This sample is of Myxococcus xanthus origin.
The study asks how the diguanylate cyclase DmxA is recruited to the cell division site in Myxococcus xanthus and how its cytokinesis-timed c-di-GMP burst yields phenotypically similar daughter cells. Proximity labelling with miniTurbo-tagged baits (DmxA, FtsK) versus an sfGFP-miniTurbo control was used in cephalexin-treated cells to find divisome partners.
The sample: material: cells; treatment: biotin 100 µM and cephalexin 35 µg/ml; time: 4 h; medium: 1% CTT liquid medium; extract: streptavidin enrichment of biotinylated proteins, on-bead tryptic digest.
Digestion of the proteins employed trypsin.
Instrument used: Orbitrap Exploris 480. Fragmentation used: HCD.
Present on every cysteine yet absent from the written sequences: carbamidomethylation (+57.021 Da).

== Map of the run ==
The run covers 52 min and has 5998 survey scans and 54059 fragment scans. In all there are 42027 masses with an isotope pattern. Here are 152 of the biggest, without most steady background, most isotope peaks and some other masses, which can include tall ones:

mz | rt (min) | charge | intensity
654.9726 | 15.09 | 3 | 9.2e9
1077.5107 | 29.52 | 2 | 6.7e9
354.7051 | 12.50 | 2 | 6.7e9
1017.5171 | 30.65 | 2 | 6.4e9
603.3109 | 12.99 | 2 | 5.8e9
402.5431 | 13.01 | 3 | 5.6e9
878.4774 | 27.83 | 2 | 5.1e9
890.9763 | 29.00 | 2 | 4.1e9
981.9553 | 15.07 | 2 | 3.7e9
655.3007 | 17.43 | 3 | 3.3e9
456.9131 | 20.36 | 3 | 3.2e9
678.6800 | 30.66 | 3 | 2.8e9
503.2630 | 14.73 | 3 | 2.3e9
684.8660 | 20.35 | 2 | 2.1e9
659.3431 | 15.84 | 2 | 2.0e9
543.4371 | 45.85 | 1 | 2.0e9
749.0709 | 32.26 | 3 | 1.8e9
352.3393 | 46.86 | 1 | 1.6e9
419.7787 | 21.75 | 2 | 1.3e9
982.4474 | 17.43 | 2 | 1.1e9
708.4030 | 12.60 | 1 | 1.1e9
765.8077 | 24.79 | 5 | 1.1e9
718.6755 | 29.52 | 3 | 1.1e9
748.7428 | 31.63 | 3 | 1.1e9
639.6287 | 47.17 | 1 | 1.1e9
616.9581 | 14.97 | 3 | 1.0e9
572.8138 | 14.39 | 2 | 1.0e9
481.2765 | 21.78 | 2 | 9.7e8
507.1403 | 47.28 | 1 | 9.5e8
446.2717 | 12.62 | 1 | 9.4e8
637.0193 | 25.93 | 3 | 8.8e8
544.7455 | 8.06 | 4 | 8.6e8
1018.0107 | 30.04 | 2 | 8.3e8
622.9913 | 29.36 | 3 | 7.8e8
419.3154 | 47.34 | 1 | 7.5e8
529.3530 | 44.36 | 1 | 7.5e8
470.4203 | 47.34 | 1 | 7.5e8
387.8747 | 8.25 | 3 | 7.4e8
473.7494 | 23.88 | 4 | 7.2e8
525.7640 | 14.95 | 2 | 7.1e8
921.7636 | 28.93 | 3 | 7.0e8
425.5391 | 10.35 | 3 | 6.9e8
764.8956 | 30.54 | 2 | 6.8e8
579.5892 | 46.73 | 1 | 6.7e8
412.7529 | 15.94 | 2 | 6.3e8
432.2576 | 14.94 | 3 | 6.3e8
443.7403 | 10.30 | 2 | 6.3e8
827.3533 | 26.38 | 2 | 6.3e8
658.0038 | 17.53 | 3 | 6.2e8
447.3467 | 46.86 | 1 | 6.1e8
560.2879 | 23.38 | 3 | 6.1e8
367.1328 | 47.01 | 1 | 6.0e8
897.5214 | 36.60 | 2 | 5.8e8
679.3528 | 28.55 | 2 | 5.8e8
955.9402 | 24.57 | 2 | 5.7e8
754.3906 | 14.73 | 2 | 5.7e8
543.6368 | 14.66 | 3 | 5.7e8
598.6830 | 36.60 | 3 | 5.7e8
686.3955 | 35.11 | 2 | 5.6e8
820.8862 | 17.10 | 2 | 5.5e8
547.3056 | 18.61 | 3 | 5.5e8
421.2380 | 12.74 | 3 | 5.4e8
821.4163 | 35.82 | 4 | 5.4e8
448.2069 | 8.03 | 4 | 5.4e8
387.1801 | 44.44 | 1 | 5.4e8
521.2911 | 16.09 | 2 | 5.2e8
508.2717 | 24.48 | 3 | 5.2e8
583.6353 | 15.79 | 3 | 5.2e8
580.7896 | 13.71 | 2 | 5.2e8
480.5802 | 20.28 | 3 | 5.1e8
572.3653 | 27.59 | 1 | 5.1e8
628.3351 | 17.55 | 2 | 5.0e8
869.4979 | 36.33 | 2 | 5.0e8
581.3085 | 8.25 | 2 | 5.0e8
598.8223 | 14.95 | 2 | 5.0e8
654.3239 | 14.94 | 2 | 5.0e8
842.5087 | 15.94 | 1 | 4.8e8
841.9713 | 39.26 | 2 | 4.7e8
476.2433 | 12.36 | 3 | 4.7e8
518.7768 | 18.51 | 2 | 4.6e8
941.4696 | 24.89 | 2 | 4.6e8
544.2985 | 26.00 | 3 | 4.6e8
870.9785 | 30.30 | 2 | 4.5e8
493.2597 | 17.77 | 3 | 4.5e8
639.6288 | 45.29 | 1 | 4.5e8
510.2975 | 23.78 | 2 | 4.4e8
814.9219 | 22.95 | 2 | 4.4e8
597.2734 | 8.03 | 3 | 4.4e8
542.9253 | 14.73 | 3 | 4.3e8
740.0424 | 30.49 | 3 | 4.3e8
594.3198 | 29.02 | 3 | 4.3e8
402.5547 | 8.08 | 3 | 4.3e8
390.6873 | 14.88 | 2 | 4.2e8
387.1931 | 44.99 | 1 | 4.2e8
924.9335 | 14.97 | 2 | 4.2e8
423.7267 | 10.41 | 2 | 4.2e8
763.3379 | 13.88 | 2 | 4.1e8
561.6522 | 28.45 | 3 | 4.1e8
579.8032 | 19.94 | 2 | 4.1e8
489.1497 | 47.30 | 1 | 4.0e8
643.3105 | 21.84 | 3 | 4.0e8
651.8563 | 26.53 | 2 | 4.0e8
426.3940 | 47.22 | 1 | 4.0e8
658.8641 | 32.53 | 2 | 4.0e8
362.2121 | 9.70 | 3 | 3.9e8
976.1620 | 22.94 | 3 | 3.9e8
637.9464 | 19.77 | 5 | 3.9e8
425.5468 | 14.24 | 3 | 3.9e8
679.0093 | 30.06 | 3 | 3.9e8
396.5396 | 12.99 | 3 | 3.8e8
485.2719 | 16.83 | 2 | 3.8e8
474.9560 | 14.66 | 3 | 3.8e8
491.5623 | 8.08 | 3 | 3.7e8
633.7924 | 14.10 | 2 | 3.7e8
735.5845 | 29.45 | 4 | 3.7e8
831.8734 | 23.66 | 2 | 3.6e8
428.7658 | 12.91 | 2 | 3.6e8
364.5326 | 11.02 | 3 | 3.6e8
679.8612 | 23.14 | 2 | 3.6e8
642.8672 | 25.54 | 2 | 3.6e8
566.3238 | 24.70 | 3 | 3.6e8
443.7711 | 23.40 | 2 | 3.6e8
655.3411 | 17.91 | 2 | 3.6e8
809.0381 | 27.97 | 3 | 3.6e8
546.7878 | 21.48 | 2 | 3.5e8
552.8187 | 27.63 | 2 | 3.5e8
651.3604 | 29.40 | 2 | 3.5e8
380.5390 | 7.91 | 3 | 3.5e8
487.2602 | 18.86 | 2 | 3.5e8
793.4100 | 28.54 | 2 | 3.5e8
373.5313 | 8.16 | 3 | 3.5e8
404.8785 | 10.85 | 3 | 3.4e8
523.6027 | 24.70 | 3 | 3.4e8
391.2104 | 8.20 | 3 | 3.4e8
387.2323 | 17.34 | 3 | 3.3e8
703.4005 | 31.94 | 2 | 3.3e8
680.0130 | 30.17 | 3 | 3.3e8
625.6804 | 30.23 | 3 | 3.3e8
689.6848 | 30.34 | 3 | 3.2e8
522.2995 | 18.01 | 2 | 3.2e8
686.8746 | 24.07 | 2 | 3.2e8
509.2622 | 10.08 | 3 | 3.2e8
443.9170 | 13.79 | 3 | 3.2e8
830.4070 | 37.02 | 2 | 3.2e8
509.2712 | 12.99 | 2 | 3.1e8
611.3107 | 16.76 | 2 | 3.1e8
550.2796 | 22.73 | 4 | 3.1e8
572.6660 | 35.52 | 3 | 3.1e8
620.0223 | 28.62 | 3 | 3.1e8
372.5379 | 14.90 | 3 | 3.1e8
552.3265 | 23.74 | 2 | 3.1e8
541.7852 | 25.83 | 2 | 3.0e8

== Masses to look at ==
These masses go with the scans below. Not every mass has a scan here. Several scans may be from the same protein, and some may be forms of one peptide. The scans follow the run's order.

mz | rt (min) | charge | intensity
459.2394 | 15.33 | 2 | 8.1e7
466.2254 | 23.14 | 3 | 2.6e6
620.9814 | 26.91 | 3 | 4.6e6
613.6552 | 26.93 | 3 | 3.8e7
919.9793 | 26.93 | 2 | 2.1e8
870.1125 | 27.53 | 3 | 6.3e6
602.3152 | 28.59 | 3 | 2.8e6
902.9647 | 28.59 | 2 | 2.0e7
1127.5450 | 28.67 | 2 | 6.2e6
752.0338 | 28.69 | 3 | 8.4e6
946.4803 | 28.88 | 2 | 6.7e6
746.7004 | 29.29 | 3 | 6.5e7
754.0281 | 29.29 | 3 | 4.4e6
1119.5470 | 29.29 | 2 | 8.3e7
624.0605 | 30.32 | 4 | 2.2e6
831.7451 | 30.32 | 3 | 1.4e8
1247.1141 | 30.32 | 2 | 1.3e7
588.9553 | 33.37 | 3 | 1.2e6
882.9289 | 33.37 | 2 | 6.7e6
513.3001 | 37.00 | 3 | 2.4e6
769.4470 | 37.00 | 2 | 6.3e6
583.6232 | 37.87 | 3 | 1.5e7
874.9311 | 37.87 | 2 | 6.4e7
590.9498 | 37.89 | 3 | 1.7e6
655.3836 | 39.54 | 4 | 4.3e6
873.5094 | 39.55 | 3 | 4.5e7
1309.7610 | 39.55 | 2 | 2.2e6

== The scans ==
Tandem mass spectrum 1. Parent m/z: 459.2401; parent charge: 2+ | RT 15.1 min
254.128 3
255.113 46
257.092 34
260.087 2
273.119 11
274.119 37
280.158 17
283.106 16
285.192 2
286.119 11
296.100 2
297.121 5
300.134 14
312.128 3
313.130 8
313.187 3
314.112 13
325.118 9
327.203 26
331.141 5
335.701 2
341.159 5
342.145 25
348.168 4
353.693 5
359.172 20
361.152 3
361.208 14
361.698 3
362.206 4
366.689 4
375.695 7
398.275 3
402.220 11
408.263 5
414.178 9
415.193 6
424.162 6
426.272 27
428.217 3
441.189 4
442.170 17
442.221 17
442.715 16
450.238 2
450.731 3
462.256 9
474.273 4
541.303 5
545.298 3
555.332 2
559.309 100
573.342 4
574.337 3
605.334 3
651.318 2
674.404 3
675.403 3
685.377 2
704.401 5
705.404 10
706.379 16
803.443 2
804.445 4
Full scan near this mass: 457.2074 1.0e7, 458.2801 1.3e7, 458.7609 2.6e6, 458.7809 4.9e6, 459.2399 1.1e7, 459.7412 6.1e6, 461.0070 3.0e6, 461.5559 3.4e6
Peptide: NPFPTKVD
Conf.: 99%
From: Oxidoreductase, aldo/keto reductase family (MXAN_7043, Q1CWR7)
Fragment annotation: 559.309 -> y5; 426.272 -> internal-PTKV; 327.203 -> internal-PTK; 342.145 -> b3-NH3; 359.172 -> b3; 280.158 -> y5(2+); 706.379 -> y6; 361.208 -> y3; 402.220 -> y7(2+); 462.256 -> y4; 353.693 -> y6(2+); 341.159 -> b3-H2O; 541.303 -> y5-H2O; 474.273 -> internal-FPTK; 450.731 -> parent-NH3(2+); 450.238 -> parent-H2O(2+)

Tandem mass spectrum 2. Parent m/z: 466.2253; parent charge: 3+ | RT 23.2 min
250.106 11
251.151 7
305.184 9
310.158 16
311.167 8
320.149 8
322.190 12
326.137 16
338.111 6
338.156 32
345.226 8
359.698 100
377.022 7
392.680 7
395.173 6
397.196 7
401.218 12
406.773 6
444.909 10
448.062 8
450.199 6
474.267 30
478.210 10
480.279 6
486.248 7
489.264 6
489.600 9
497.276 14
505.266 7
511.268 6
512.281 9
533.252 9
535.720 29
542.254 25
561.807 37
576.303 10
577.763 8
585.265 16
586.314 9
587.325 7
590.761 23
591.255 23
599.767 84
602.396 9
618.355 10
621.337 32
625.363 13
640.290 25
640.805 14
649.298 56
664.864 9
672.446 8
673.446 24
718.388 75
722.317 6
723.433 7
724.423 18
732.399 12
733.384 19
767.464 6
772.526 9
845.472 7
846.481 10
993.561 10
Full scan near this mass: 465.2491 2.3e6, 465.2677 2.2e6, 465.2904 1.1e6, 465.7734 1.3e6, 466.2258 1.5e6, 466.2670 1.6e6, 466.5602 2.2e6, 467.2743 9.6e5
Peptide: VVDALDAVAAETGK, carrying a calcium ion in place of two protons (+37.947 Da) at an undetermined site
Conf.: 90%
From: Oxidoreductase, aldo/keto reductase family (MXAN_7043, Q1CWR7)
Fragment annotation: 599.767 -> y12(2+); 649.298 -> y13(2+); 640.290 -> y13-H2O(2+); 542.254 -> y11(2+); 591.255 -> y12-NH3(2+); 590.761 -> y12-H2O(2+); 576.303 -> y6; 533.252 -> y11-H2O(2+); 305.184 -> y3; 505.266 -> y5; 722.317 -> b7; 450.199 -> y9(2+); 480.279 -> b5-H2O

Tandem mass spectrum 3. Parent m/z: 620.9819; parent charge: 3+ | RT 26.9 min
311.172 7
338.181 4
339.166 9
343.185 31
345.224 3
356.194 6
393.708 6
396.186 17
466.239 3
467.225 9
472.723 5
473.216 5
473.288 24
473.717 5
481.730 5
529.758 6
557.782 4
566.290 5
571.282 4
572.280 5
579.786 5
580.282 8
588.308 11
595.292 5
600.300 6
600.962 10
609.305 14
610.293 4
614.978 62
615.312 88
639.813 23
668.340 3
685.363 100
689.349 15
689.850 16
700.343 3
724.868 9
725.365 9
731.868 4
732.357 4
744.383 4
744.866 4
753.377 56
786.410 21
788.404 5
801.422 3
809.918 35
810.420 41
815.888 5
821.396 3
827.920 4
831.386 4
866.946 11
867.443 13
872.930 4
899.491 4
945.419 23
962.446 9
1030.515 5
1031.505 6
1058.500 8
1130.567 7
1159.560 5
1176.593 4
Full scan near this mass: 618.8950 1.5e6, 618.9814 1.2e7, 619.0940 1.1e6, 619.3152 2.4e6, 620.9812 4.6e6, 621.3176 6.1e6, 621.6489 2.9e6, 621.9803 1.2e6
Peptide: unassigned

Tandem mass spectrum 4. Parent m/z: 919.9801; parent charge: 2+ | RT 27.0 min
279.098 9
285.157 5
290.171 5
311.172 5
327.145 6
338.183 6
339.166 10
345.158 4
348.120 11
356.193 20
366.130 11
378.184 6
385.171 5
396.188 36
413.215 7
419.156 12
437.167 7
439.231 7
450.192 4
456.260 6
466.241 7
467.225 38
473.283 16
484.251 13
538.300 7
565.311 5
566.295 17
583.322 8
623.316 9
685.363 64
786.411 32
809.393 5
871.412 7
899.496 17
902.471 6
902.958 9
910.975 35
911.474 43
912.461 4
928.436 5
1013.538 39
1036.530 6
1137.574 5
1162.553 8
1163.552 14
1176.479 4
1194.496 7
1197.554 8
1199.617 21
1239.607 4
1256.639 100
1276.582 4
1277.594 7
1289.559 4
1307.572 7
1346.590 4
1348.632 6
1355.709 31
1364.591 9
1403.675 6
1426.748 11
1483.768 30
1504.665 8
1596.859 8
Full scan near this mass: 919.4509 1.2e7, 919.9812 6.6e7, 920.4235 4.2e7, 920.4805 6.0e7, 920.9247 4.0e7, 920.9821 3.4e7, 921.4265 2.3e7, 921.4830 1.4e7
Peptide: QNLGAVGWNLTPDQVAR
Conf.: 99%
From: Oxidoreductase, aldo/keto reductase family (MXAN_7043, Q1CWR7)
Fragment annotation: 1256.639 -> y11; 685.363 -> y6; 911.474 -> parent-NH3(2+); 1013.538 -> y9; 467.225 -> b5-NH3; 396.188 -> b4-NH3; 910.975 -> parent-H2O(2+); 786.411 -> y7; 1355.709 -> y12; 1483.768 -> y14; 1199.617 -> y10; 356.193 -> b3; 899.496 -> y8; 566.295 -> b6-NH3; 473.283 -> y4; 484.251 -> b5; 1426.748 -> y13; 339.166 -> b3-NH3; 623.316 -> b7-NH3; 583.322 -> b6; 1596.859 -> y15; 413.215 -> b4; 466.241 -> b5-H2O; 1036.530 -> b10-NH3; 338.183 -> b3-H2O; 456.260 -> y4-NH3; 565.311 -> b6-H2O; 809.393 -> b8-NH3; 1137.574 -> b11-NH3; 285.157 -> internal-NLG; 1239.607 -> y11-NH3

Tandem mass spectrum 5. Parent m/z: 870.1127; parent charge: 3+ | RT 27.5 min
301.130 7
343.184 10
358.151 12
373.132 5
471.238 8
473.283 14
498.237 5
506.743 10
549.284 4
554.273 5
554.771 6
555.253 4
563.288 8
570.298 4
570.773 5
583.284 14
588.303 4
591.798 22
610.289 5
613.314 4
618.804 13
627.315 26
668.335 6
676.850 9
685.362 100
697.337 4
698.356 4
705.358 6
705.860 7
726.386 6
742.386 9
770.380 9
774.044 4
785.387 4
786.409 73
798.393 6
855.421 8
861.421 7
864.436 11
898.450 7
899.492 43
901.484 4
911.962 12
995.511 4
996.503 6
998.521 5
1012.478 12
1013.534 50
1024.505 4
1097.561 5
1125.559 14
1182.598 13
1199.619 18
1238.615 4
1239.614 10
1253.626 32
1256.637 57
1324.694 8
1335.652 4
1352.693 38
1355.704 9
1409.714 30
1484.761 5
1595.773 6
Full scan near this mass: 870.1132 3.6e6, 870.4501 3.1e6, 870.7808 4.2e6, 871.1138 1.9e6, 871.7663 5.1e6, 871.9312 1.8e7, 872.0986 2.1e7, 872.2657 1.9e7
Relative to scan 4, the neutral mass is about 769.37 Da heavier. Recurring here: scan 4's y4, y6, y7, y8, y9, y10, y11 and y12. Moved by the same mass: that scan's b3 to 1125.559 (b9 here), b4 to 1182.598 (b10 here), b5 to 1253.626 (b11 here), b6 to 1352.693 (b12 here).
Peptide: NEEQLRQNLGAVGWNLTPDQVAR
Conf.: 99%
From: Oxidoreductase, aldo/keto reductase family (MXAN_7043, Q1CWR7)
Fragment annotation: 685.362 -> y6; 786.409 -> y7; 1256.637 -> y11; 1013.534 -> y9; 899.492 -> y8; 1352.693 -> b12; 1253.626 -> b11; 1409.714 -> b13; 627.315 -> b11(2+); 591.798 -> b10(2+); 1199.619 -> y10; 583.284 -> b10-NH3(2+); 473.283 -> y4; 1125.559 -> b9; 618.804 -> b11-NH3(2+); 1182.598 -> b10; 911.962 -> b16(2+); 358.151 -> internal-GWN; 1012.478 -> b8; 864.436 -> parent-NH3(3+); 1239.614 -> y11-NH3; 343.184 -> y6(2+); 506.743 -> b8(2+); 1355.704 -> y12; 676.850 -> b12(2+); 742.386 -> y14(2+); 770.380 -> b6; 1324.694 -> a12; 855.421 -> b15(2+); 563.288 -> b9(2+); 471.238 -> internal-GWNL; 705.860 -> b13(2+) isotope; 301.130 -> internal-WN; 1595.773 -> b14; 705.358 -> b13(2+); 996.503 -> y9-NH3; 554.771 -> b9-NH3(2+); 668.335 -> y6-NH3; 798.393 -> b14(2+); 373.132 -> b3; 554.273 -> b9-H2O(2+); 498.237 -> b8-NH3(2+); 588.303 -> y5; 1238.615 -> y11-H2O; 570.298 -> y5-H2O; 1335.652 -> b12-NH3

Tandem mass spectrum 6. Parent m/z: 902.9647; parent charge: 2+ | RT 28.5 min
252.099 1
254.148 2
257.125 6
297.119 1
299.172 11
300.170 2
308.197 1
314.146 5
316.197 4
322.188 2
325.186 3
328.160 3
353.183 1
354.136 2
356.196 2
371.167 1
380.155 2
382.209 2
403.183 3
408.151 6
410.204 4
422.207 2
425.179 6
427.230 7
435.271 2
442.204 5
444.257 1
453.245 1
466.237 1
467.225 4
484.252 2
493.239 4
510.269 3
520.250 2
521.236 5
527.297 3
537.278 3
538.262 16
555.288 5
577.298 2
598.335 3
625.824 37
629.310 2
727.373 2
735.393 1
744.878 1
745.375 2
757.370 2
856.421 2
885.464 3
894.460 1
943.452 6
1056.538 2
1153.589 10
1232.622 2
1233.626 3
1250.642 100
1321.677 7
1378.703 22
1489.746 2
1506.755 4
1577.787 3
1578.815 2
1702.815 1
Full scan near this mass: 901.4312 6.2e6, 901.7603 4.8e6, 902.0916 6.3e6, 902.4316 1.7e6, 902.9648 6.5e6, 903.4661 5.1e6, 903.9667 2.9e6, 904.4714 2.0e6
Peptide: LNAQGAPPLSEEYLFR
Conf.: 99%
From: Oxidoreductase, aldo/keto reductase family (MXAN_7043, Q1CWR7)
Fragment annotation: 1250.642 -> y10; 625.824 -> y10(2+); 1378.703 -> y12; 538.262 -> b6-NH3; 299.172 -> b3; 1153.589 -> y9; 427.230 -> b4; 1321.677 -> y11; 943.452 -> y7; 257.125 -> internal-AQG; 555.288 -> b6; 314.146 -> internal-NAQ; 467.225 -> b5-NH3; 410.204 -> b4-NH3; 1506.755 -> y13; 537.278 -> b6-H2O; 328.160 -> internal-AQGA; 598.335 -> y4; 1577.787 -> y14; 1233.626 -> y10-NH3; 527.297 -> a6; 727.373 -> y5; 322.188 -> y2; 484.252 -> b5; 856.421 -> y6; 1232.622 -> y10-H2O; 435.271 -> y3; 745.375 -> y13-NH3(2+); 1056.538 -> y8; 577.298 -> y9(2+); 308.197 -> internal-PPL; 744.878 -> y13-H2O(2+); 371.167 -> internal-NAQG; 466.237 -> b5-H2O; 894.460 -> parent-NH3(2+)

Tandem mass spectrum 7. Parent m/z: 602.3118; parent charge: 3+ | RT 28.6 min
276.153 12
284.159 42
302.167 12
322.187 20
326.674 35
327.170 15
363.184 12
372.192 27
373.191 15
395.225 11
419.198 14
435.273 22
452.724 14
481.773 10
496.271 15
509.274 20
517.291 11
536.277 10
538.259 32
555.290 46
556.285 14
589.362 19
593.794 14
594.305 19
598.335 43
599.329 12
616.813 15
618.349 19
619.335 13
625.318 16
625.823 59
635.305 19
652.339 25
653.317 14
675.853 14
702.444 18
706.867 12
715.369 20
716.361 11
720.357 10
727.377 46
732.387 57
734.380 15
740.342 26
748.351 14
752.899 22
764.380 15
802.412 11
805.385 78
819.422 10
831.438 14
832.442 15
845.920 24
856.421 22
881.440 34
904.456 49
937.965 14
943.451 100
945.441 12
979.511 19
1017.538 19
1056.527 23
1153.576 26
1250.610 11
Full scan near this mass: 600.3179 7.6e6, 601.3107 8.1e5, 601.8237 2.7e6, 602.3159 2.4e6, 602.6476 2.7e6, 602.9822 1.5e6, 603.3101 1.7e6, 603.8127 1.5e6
Same neutral mass as scan 6, at another charge and at about the same time. Recurring here: scan 6's y3, y4, y5, y6, y7, y8, y9 and y10(2+).
Peptide: LNAQGAPPLSEEYLFR
Conf.: 99%
From: Oxidoreductase, aldo/keto reductase family (MXAN_7043, Q1CWR7)
Fragment annotation: 943.451 -> y7; 625.823 -> y10(2+); 555.290 -> b6; 727.377 -> y5; 598.335 -> y4; 538.259 -> b6-NH3; 1153.576 -> y9; 652.339 -> b7; 1056.527 -> y8; 856.421 -> y6; 435.273 -> y3; 322.187 -> y2; 635.305 -> b7-NH3; 616.813 -> y10-H2O(2+); 653.317 -> internal-PPLSEE

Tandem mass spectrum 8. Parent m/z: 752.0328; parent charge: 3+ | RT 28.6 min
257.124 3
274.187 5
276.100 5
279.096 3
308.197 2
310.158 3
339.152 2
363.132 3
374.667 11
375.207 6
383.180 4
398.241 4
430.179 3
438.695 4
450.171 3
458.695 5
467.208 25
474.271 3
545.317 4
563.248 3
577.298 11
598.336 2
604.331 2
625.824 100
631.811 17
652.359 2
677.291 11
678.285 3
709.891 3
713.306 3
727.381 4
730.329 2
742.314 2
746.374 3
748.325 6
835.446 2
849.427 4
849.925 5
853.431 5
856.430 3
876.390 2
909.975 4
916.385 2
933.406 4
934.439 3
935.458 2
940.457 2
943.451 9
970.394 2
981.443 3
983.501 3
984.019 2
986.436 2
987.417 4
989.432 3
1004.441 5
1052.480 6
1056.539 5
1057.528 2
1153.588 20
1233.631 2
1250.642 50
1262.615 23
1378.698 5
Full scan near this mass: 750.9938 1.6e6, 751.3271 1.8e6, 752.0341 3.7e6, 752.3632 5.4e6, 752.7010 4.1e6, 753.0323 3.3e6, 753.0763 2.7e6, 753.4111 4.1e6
Relative to scan 6, this peptide measures about 449.16 Da heavier. The peaks in common include scan 6's y6, y7, y8, y9, y9(2+), y10, y10(2+) and y12. Shifted by that mass: that scan's b3 to 748.325 (b7 here), b4 to 876.390 (b8 here), b5 to 933.406 (b9 here), b6 to 1004.441 (b10 here).
Peptide: M(+15.99)QSSLNAQGAPPLSEEYLFR
Conf.: 99%
From: Oxidoreductase, aldo/keto reductase family (MXAN_7043, Q1CWR7)
Fragment annotation: 625.824 -> y10(2+); 1250.642 -> y10; 1153.588 -> y9; 677.291 -> b6; 577.298 -> y9(2+); 943.451 -> y7; 748.325 -> b7; 276.100 -> b2; 1004.441 -> b10; 1378.698 -> y12; 1056.539 -> y8; 987.417 -> b10-NH3; 727.381 -> y5; 933.406 -> b9; 563.248 -> b5; 450.171 -> b4; 856.430 -> y6; 363.132 -> b3; 257.124 -> internal-AQG; 1233.631 -> y10-NH3; 986.436 -> b10-H2O; 916.385 -> b9-NH3; 876.390 -> b8; 598.336 -> y4; 730.329 -> b7-H2O; 308.197 -> internal-PPL

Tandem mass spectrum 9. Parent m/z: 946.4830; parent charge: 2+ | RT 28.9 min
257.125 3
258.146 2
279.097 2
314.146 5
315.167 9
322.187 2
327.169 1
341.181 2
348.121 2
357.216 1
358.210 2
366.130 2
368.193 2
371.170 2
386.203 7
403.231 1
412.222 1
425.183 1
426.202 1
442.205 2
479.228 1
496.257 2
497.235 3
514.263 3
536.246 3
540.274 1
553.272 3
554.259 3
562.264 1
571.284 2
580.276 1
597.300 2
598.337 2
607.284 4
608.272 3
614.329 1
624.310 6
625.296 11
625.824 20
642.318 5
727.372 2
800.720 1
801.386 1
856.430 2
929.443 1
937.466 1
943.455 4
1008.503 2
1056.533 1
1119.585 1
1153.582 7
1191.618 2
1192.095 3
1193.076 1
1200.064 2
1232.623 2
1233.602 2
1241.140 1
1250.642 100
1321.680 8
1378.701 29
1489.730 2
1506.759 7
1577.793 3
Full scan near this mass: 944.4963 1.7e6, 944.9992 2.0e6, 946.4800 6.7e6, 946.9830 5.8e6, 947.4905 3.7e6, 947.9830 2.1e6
Against scan 6, the neutral mass is about 87.04 Da heavier. Shared peaks include scan 6's y8, y9, y10, y10(2+), y11, y12, y13 and y14. Moved by the same mass: that scan's b3 to 386.203 (b4 here), b4 to 514.263 (b5 here), b5 to 571.284 (b6 here), b6 to 642.318 (b7 here).
Peptide: SLNAQGAPPLSEEYLFR
Conf.: 99%
From: Oxidoreductase, aldo/keto reductase family (MXAN_7043, Q1CWR7)
Fragment annotation: 1250.642 -> y10; 1378.701 -> y12; 625.824 -> y10(2+); 625.296 -> b7-NH3; 315.167 -> b3; 1321.680 -> y11; 1506.759 -> y13; 1153.582 -> y9; 386.203 -> b4; 624.310 -> b7-H2O; 314.146 -> internal-NAQ; 642.318 -> b7; 943.455 -> y7; 497.235 -> b5-NH3; 514.263 -> b5; 554.259 -> b6-NH3; 553.272 -> b6-H2O; 1577.793 -> y14; 257.125 -> internal-AQG; 496.257 -> b5-H2O; 571.284 -> b6; 1232.623 -> y10-H2O; 1489.730 -> y13-NH3; 598.337 -> y4; 1233.602 -> y10-NH3; 856.430 -> y6; 368.193 -> b4-H2O; 727.372 -> y5; 322.187 -> y2; 371.170 -> internal-NAQG; 358.210 -> a4; 937.466 -> parent-H2O(2+); 614.329 -> a7; 1056.533 -> y8

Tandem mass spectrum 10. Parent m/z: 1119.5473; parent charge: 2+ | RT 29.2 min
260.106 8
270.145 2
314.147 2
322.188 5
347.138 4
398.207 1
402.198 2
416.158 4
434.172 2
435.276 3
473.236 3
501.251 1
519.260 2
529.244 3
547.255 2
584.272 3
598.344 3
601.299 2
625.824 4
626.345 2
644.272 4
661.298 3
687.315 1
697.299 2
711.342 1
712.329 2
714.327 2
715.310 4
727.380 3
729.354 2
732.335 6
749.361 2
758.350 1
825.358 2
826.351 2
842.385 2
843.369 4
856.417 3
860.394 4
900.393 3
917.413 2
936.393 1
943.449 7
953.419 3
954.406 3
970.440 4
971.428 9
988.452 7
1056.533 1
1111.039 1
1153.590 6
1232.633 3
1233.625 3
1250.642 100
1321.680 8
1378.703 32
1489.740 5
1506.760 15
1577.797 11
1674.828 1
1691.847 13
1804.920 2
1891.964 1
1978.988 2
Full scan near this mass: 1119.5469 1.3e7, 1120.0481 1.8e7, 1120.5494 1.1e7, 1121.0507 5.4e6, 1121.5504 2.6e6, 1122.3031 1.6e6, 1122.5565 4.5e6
Against scan 8, the neutral mass is about 16.00 Da lighter. The peaks in common include scan 8's y5, y6, y7, y8, y9, y10, y10(2+) and y12. Moved by the same mass: that scan's b2 to 260.106, b3 to 347.138, b4 to 434.172, b5 to 547.255, b6 to 661.298.
Peptide: MQSSLNAQGAPPLSEEYLFR
Conf.: 99%
From: Oxidoreductase, aldo/keto reductase family (MXAN_7043, Q1CWR7)
Fragment annotation: 1250.642 -> y10; 1378.703 -> y12; 1506.760 -> y13; 1691.847 -> y15; 1577.797 -> y14; 971.428 -> b10-NH3; 1321.680 -> y11; 260.106 -> b2; 988.452 -> b10; 943.449 -> y7; 1153.590 -> y9; 732.335 -> b7; 1489.740 -> y13-NH3; 322.188 -> y2; 970.440 -> b10-H2O; 843.369 -> b8-NH3; 715.310 -> b7-NH3; 416.158 -> b4-H2O; 625.824 -> y10(2+); 860.394 -> b8; 347.138 -> b3; 644.272 -> b6-NH3; 529.244 -> b5-H2O; 727.380 -> y5; 661.298 -> b6; 856.417 -> y6; 900.393 -> b9-NH3; 1233.625 -> y10-NH3; 435.276 -> y3; 1232.633 -> y10-H2O; 714.327 -> b7-H2O; 1978.988 -> y18; 917.413 -> b9; 519.260 -> a5; 547.255 -> b5; 842.385 -> b8-H2O; 1804.920 -> y16; 434.172 -> b4; 402.198 -> internal-SSLN; 314.147 -> internal-NAQ; 1111.039 -> parent-NH3(2+); 1674.828 -> y15-NH3; 1891.964 -> y17; 1056.533 -> y8

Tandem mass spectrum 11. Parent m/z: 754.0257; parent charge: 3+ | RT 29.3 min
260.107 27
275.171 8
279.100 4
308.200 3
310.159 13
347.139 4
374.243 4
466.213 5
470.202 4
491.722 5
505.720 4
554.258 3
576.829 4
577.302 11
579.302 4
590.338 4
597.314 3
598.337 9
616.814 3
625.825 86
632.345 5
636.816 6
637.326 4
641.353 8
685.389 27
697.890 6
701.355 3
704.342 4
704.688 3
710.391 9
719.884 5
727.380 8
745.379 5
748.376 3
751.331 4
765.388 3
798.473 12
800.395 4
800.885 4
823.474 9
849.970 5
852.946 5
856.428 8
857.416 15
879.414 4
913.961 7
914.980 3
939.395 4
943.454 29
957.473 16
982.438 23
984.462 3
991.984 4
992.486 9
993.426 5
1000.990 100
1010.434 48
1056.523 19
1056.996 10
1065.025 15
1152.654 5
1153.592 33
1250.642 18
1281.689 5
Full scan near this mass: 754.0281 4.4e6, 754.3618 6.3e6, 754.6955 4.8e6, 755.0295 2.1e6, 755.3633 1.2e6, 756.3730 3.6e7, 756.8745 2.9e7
Peptide: unassigned

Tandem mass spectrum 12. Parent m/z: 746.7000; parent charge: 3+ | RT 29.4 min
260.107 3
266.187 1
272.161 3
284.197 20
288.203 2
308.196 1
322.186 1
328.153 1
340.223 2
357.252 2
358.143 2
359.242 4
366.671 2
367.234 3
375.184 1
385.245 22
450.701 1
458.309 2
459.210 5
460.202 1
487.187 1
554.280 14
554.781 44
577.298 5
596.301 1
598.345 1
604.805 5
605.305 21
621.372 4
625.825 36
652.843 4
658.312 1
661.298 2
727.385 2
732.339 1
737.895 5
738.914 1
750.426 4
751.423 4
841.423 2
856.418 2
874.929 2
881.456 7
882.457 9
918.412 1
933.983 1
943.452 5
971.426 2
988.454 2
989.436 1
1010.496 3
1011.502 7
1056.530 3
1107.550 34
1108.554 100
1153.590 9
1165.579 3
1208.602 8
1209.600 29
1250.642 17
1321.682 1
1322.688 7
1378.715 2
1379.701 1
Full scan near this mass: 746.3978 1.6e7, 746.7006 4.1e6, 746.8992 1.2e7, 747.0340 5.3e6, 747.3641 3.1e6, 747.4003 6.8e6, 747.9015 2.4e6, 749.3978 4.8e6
The same neutral mass as scan 10, at another charge and at about the same time. Recurring here: scan 10's y6, y7, y8, y9, y10, y10(2+), y11 and y12.
Peptide: MQSSLNAQGAPPLSEEYLFR
Conf.: 99%
From: Oxidoreductase, aldo/keto reductase family (MXAN_7043, Q1CWR7)
Fragment annotation: 625.825 -> y10(2+); 1250.642 -> y10; 1153.590 -> y9; 943.452 -> y7; 577.298 -> y9(2+); 260.107 -> b2; 1056.530 -> y8; 661.298 -> b6; 971.426 -> b10-NH3; 1378.715 -> y12; 727.385 -> y5; 988.454 -> b10; 856.418 -> y6; 1321.682 -> y11; 732.339 -> b7; 322.186 -> y2
Probably co-isolated: GIITPEMEYVALR/2 at m/z 746.40, with 284.197 -> b3; 288.203 -> y2; 359.242 -> y3; 385.245 -> b4; 458.309 -> y4; 621.372 -> y5; 881.456 -> y7; 1010.496 -> y8; 1107.550 -> y9; 1208.602 -> y10

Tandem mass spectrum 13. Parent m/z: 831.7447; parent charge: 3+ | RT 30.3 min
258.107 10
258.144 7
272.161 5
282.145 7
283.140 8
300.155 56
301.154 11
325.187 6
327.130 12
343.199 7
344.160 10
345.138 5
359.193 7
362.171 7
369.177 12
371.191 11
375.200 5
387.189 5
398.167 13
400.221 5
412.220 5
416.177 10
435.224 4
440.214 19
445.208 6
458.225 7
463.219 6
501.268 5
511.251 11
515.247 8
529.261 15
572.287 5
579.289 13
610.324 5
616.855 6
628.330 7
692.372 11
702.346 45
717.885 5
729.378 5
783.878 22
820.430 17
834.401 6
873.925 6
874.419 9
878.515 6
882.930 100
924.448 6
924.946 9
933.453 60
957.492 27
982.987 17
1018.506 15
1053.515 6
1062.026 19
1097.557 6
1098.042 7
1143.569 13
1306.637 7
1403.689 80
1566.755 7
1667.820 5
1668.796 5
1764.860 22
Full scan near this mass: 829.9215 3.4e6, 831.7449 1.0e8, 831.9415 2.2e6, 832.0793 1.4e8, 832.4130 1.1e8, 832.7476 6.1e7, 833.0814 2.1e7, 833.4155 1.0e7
Peptide: LDAASAVTPTYPYWHQLGFAER
Conf.: 99%
From: Oxidoreductase, aldo/keto reductase family (MXAN_7043, Q1CWR7)
Fragment annotation: 882.930 -> y14(2+); 1403.689 -> y11; 933.453 -> y15(2+); 300.155 -> b3; 702.346 -> y11(2+); 957.492 -> y8; 783.878 -> y12(2+); 1764.860 -> y14; 440.214 -> b5-H2O; 1062.026 -> y18(2+); 982.987 -> y16(2+); 820.430 -> y7; 1018.506 -> y17(2+); 529.261 -> b6; 1143.569 -> y9; 579.289 -> y5; 511.251 -> b6-H2O; 371.191 -> b4; 692.372 -> y6; 344.160 -> internal-PTY-H2O; 258.107 -> internal-DAA; 874.419 -> y14-NH3(2+); 924.946 -> y15-NH3(2+); 359.193 -> internal-SAVT; 1306.637 -> y10; 628.330 -> b7; 282.145 -> b3-H2O; 1566.755 -> y12; 362.171 -> internal-PTY; 458.225 -> b5; 343.199 -> a4; 258.144 -> internal-SAV; 873.925 -> y14-H2O(2+); 834.401 -> y13(2+); 463.219 -> internal-TPTY; 924.448 -> y15-H2O(2+); 1053.515 -> y18-NH3(2+); 501.268 -> a6; 272.161 -> a3; 345.138 -> internal-DAAS; 572.287 -> y9(2+); 610.324 -> b7-H2O; 375.200 -> y3; 729.378 -> b8

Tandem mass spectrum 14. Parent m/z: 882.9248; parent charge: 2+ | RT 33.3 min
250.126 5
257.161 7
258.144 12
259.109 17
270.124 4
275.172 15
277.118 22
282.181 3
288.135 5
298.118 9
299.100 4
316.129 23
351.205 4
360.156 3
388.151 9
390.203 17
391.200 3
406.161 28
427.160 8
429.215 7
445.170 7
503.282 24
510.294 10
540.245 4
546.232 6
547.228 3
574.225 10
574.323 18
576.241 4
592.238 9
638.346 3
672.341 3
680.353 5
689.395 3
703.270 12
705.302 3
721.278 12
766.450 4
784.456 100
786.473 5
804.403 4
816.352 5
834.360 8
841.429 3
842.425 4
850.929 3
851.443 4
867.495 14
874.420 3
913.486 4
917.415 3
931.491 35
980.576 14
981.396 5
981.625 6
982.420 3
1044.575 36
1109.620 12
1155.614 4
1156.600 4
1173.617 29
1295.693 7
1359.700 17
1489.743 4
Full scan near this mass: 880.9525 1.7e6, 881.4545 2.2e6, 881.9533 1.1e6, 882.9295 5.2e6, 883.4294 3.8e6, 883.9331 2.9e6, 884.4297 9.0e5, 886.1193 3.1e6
Peptide: EFEWELM(+15.99)PLALDQK
Conf.: 99%
From: Oxidoreductase, aldo/keto reductase family (MXAN_7043, Q1CWR7)
Fragment annotation: 784.456 -> y7; 1044.575 -> y9; 931.491 -> y8; 1173.617 -> y10; 406.161 -> b3; 503.282 -> y4; 316.129 -> internal-EW; 277.118 -> b2; 574.323 -> y5; 259.109 -> b2-H2O; 1359.700 -> y11; 390.203 -> y3; 275.172 -> y2; 867.495 -> y8-CH4SO; 980.576 -> y9-CH4SO; 703.270 -> b5-H2O; 721.278 -> b5; 1109.620 -> y10-CH4SO; 258.144 -> y2-NH3; 574.225 -> b4-H2O; 510.294 -> internal-PLALD; 388.151 -> b3-H2O; 298.118 -> internal-EW-H2O; 592.238 -> b4; 427.160 -> internal-EWE-H2O; 834.360 -> b6; 429.215 -> internal-WEL; 1295.693 -> y11-CH4SO; 445.170 -> internal-EWE; 257.161 -> y2-H2O; 816.352 -> b6-H2O; 981.396 -> b7; 680.353 -> y11(2+); 288.135 -> internal-EW-CO; 1155.614 -> y10-H2O; 1156.600 -> y10-NH3; 913.486 -> y8-H2O; 766.450 -> y7-H2O; 850.929 -> parent-CH4SO(2+); 282.181 -> internal-PLA; 638.346 -> internal-PLALDQ; 874.420 -> parent-NH3(2+)

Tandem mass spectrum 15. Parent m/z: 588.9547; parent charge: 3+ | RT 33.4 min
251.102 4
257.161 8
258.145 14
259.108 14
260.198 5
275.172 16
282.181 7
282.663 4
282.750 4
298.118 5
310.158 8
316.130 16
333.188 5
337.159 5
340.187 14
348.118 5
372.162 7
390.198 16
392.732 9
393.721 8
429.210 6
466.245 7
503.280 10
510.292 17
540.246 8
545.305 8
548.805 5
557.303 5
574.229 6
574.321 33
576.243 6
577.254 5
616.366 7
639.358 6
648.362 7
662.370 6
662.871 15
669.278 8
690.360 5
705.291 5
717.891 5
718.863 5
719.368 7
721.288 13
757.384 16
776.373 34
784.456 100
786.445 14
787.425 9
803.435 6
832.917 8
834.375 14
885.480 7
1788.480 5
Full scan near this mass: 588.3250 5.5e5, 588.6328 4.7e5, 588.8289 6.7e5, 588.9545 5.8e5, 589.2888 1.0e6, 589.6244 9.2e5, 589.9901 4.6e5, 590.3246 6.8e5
The same neutral mass as scan 14, in a different charge state and at about the same time. Recurring here: that scan's b5, b6, y2, y3, y4, y5 and y7.
Peptide: EFEWELM(+15.99)PLALDQK
Conf.: 99%
From: Oxidoreductase, aldo/keto reductase family (MXAN_7043, Q1CWR7)
Fragment annotation: 784.456 -> y7; 574.321 -> y5; 510.292 -> internal-PLALD; 390.198 -> y3; 316.130 -> internal-EW; 275.172 -> y2; 834.375 -> b6; 258.145 -> y2-NH3; 259.108 -> b2-H2O; 721.288 -> b5; 503.280 -> y4; 392.732 -> y7(2+); 257.161 -> y2-H2O; 282.181 -> internal-PLA; 466.245 -> y8(2+); 574.229 -> b4-H2O; 298.118 -> internal-EW-H2O; 557.303 -> y5-NH3

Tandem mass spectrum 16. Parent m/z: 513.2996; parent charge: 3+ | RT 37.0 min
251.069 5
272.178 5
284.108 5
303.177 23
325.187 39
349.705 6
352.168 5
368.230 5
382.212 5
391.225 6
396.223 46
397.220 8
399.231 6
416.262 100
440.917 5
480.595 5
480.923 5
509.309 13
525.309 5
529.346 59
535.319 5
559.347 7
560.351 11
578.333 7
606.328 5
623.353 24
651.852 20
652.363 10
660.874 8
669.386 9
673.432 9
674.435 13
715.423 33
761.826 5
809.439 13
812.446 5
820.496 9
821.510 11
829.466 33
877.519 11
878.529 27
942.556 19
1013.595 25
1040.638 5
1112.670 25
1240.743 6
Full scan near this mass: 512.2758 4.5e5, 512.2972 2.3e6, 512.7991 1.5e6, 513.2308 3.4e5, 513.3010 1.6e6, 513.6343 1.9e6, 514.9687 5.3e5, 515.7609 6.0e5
Peptide: TVPQVAINWLLQR
Conf.: 99%
From: Oxidoreductase, aldo/keto reductase family (MXAN_7043, Q1CWR7)
Fragment annotation: 416.262 -> y3; 529.346 -> y4; 396.223 -> internal-PQVA; 325.187 -> internal-VPQ; 829.466 -> y6; 715.423 -> y5; 1013.595 -> y8; 1112.670 -> y9; 623.353 -> internal-PQVAIN; 303.177 -> y2; 942.556 -> y7; 509.309 -> internal-PQVAI; 669.386 -> y11(2+); 660.874 -> y11-NH3(2+); 578.333 -> b6-H2O; 349.705 -> y5-NH3(2+); 399.231 -> y3-NH3; 525.309 -> b5; 812.446 -> y6-NH3

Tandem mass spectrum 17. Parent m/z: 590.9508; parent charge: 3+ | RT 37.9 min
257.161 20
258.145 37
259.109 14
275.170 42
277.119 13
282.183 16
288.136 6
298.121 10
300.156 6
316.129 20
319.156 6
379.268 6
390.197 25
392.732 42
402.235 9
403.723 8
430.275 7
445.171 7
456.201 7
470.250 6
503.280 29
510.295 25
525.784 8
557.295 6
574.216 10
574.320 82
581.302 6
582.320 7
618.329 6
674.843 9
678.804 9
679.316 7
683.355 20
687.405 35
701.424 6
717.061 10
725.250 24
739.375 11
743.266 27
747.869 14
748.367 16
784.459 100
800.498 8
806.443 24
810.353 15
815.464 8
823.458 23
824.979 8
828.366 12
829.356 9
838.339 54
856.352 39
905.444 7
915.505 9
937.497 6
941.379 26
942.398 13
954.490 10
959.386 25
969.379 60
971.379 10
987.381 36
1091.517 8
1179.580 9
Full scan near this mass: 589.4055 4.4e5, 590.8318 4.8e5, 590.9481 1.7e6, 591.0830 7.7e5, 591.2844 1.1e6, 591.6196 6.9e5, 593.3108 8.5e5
Compared with scan 15, the neutral mass is about 5.99 Da heavier. Shared peaks include that scan's y2, y3, y4, y5, y7 and y7(2+).
Peptide: EFEWELMPLALDQK and a sodium ion in place of a proton (+21.982 Da), position not fixed by the fragments
Conf.: 90%
From: Oxidoreductase, aldo/keto reductase family (MXAN_7043, Q1CWR7)
Fragment annotation: 784.459 -> y7; 574.320 -> y5; 969.379 -> b7-H2O; 838.339 -> b6-H2O; 392.732 -> y7(2+); 275.170 -> y2; 856.352 -> b6; 258.145 -> y2-NH3; 987.381 -> b7; 687.405 -> y6; 503.280 -> y4; 743.266 -> b5; 390.197 -> y3; 510.295 -> internal-PLALD; 725.250 -> b5-H2O; 683.355 -> y11(2+); 257.161 -> y2-H2O; 316.129 -> internal-EW; 748.367 -> y12(2+) isotope; 282.183 -> internal-PLA; 259.109 -> b2-H2O; 747.869 -> y12(2+); 277.119 -> b2; 298.121 -> internal-EW-H2O; 915.505 -> y8; 674.843 -> y11-NH3(2+); 557.295 -> y5-NH3; 288.136 -> internal-EW-CO; 581.302 -> y10-H2O(2+); 300.156 -> internal-ALD

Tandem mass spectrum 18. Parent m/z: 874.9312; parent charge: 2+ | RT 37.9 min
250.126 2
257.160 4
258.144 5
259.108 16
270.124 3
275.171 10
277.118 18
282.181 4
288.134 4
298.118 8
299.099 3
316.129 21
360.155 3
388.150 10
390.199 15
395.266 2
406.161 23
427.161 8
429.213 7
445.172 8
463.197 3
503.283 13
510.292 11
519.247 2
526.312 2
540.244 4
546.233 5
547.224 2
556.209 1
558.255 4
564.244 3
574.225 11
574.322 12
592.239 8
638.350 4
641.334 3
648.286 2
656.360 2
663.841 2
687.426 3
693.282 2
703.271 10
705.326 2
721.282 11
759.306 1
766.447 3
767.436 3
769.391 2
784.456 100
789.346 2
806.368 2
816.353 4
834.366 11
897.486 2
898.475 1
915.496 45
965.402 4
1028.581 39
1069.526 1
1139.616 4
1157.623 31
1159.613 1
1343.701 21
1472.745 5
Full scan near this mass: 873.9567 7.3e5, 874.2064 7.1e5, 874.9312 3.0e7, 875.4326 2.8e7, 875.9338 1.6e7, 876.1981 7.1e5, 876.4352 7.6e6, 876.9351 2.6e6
Compared with scan 14, the neutral mass is about 15.99 Da lighter. Recurring here: scan 14's b4, b5, b6, y2, y3, y4, y5 and y7. Moved by the same mass: that scan's b7 to 965.402, y8 to 915.496, y9 to 1028.581, y10 to 1157.623, y11 to 1343.701.
Peptide: EFEWELMPLALDQK
Conf.: 99%
From: Oxidoreductase, aldo/keto reductase family (MXAN_7043, Q1CWR7)
Fragment annotation: 784.456 -> y7; 915.496 -> y8; 1028.581 -> y9; 1157.623 -> y10; 406.161 -> b3; 1343.701 -> y11; 316.129 -> internal-EW; 277.118 -> b2; 259.108 -> b2-H2O; 390.199 -> y3; 503.283 -> y4; 574.322 -> y5; 510.292 -> internal-PLALD; 574.225 -> b4-H2O; 721.282 -> b5; 834.366 -> b6; 703.271 -> b5-H2O; 275.171 -> y2; 388.150 -> b3-H2O; 298.118 -> internal-EW-H2O; 445.172 -> internal-EWE; 592.239 -> b4; 427.161 -> internal-EWE-H2O; 429.213 -> internal-WEL; 1472.745 -> y12; 258.144 -> y2-NH3; 288.134 -> internal-EW-CO; 1139.616 -> y10-H2O; 965.402 -> b7; 282.181 -> internal-PLA; 816.353 -> b6-H2O; 638.350 -> internal-PLALDQ; 257.160 -> y2-H2O; 558.255 -> internal-EWEL; 564.244 -> a4; 766.447 -> y7-H2O; 767.436 -> y7-NH3; 463.197 -> internal-FEW; 395.266 -> internal-PLAL; 663.841 -> y11-NH3(2+); 806.368 -> a6; 897.486 -> y8-H2O; 898.475 -> y8-NH3

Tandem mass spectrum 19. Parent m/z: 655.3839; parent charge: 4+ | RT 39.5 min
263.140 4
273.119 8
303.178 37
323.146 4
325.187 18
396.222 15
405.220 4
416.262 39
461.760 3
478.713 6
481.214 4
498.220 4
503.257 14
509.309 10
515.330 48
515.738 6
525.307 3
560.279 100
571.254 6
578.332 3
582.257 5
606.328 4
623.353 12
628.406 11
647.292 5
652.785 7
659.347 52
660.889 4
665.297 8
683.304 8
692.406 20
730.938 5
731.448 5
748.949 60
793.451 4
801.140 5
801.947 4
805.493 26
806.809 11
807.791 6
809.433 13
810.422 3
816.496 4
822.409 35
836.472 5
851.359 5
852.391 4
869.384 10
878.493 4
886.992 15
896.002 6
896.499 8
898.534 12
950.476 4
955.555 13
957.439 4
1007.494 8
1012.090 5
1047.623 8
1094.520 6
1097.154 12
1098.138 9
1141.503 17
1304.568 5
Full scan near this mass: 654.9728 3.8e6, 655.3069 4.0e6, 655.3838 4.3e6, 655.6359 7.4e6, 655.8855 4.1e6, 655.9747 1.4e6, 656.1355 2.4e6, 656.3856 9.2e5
Peptide: TVPQVAINWLLQRPSVSTIVIGAR
Conf.: 99%
From: Oxidoreductase, aldo/keto reductase family (MXAN_7043, Q1CWR7)
Fragment annotation: 748.949 -> y14(2+); 515.330 -> y5; 416.262 -> y4; 303.178 -> y3; 805.493 -> y15(2+); 692.406 -> y13(2+); 325.187 -> internal-VPQ; 396.222 -> internal-PQVA; 955.555 -> y17(2+); 623.353 -> internal-PQVAIN; 1097.154 -> y20(2+); 898.534 -> y16(2+); 806.809 -> y22(3+); 628.406 -> y6; 509.309 -> internal-PQVAI; 1047.623 -> y19(2+); 1012.090 -> y18(2+); 816.496 -> y8; 525.307 -> b5; 578.332 -> b6-H2O
Probably co-isolated: NAHSATTWSGQYVGGAEAR/3 at m/z 654.97, with 323.146 -> b3; 481.214 -> b5; 503.257 -> y5; 560.279 -> y6; 659.347 -> y7; 822.409 -> y8; 950.476 -> y9; 1007.494 -> y10; 1094.520 -> y11; 1141.503 -> b11; 1304.568 -> b12

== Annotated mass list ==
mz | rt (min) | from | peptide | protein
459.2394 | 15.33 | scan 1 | NPFPTKVD | Oxidoreductase, aldo/keto reductase family (Q1CWR7)
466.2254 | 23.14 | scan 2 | VVDALDAVAAETGK with a calcium ion in place of two protons (+37.947 Da) (unlocalised) | Oxidoreductase, aldo/keto reductase family (Q1CWR7)
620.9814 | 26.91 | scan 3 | not assigned | -
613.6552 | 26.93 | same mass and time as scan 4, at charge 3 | QNLGAVGWNLTPDQVAR | Oxidoreductase, aldo/keto reductase family (Q1CWR7)
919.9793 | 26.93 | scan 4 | QNLGAVGWNLTPDQVAR | Oxidoreductase, aldo/keto reductase family (Q1CWR7)
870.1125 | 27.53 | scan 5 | NEEQLRQNLGAVGWNLTPDQVAR | Oxidoreductase, aldo/keto reductase family (Q1CWR7)
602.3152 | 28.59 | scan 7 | LNAQGAPPLSEEYLFR | Oxidoreductase, aldo/keto reductase family (Q1CWR7)
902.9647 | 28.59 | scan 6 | LNAQGAPPLSEEYLFR | Oxidoreductase, aldo/keto reductase family (Q1CWR7)
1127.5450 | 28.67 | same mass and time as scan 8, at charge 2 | M(+15.99)QSSLNAQGAPPLSEEYLFR | Oxidoreductase, aldo/keto reductase family (Q1CWR7)
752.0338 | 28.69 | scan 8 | M(+15.99)QSSLNAQGAPPLSEEYLFR | Oxidoreductase, aldo/keto reductase family (Q1CWR7)
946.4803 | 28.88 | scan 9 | SLNAQGAPPLSEEYLFR | Oxidoreductase, aldo/keto reductase family (Q1CWR7)
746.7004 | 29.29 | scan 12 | MQSSLNAQGAPPLSEEYLFR | Oxidoreductase, aldo/keto reductase family (Q1CWR7)
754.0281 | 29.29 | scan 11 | not assigned | -
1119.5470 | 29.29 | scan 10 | MQSSLNAQGAPPLSEEYLFR | Oxidoreductase, aldo/keto reductase family (Q1CWR7)
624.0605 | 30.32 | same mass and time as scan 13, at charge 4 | LDAASAVTPTYPYWHQLGFAER | Oxidoreductase, aldo/keto reductase family (Q1CWR7)
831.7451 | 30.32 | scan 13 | LDAASAVTPTYPYWHQLGFAER | Oxidoreductase, aldo/keto reductase family (Q1CWR7)
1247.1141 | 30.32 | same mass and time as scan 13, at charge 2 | LDAASAVTPTYPYWHQLGFAER | Oxidoreductase, aldo/keto reductase family (Q1CWR7)
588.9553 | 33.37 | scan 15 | EFEWELM(+15.99)PLALDQK | Oxidoreductase, aldo/keto reductase family (Q1CWR7)
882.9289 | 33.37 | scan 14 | EFEWELM(+15.99)PLALDQK | Oxidoreductase, aldo/keto reductase family (Q1CWR7)
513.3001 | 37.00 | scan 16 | TVPQVAINWLLQR | Oxidoreductase, aldo/keto reductase family (Q1CWR7)
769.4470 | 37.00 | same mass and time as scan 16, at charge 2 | TVPQVAINWLLQR | Oxidoreductase, aldo/keto reductase family (Q1CWR7)
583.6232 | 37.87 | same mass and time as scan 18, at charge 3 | EFEWELMPLALDQK | Oxidoreductase, aldo/keto reductase family (Q1CWR7)
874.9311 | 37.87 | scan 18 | EFEWELMPLALDQK | Oxidoreductase, aldo/keto reductase family (Q1CWR7)
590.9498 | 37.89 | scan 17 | EFEWELMPLALDQK with a sodium ion in place of a proton (+21.982 Da) (unlocalised) | Oxidoreductase, aldo/keto reductase family (Q1CWR7)
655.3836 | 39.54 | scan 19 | TVPQVAINWLLQRPSVSTIVIGAR | Oxidoreductase, aldo/keto reductase family (Q1CWR7)
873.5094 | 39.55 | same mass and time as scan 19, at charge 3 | TVPQVAINWLLQRPSVSTIVIGAR | Oxidoreductase, aldo/keto reductase family (Q1CWR7)
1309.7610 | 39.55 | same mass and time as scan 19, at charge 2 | TVPQVAINWLLQRPSVSTIVIGAR | Oxidoreductase, aldo/keto reductase family (Q1CWR7)

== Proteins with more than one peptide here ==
- Scans 1, 2, 4, 5, 6, 7, 8, 9, 10, 12, 13, 14, 15, 16, 17, 18 and 19: 11 peptides of Oxidoreductase, aldo/keto reductase family (MXAN_7043, Q1CWR7). These scans cover residues 195-208 and 238-348 of its 348 residues.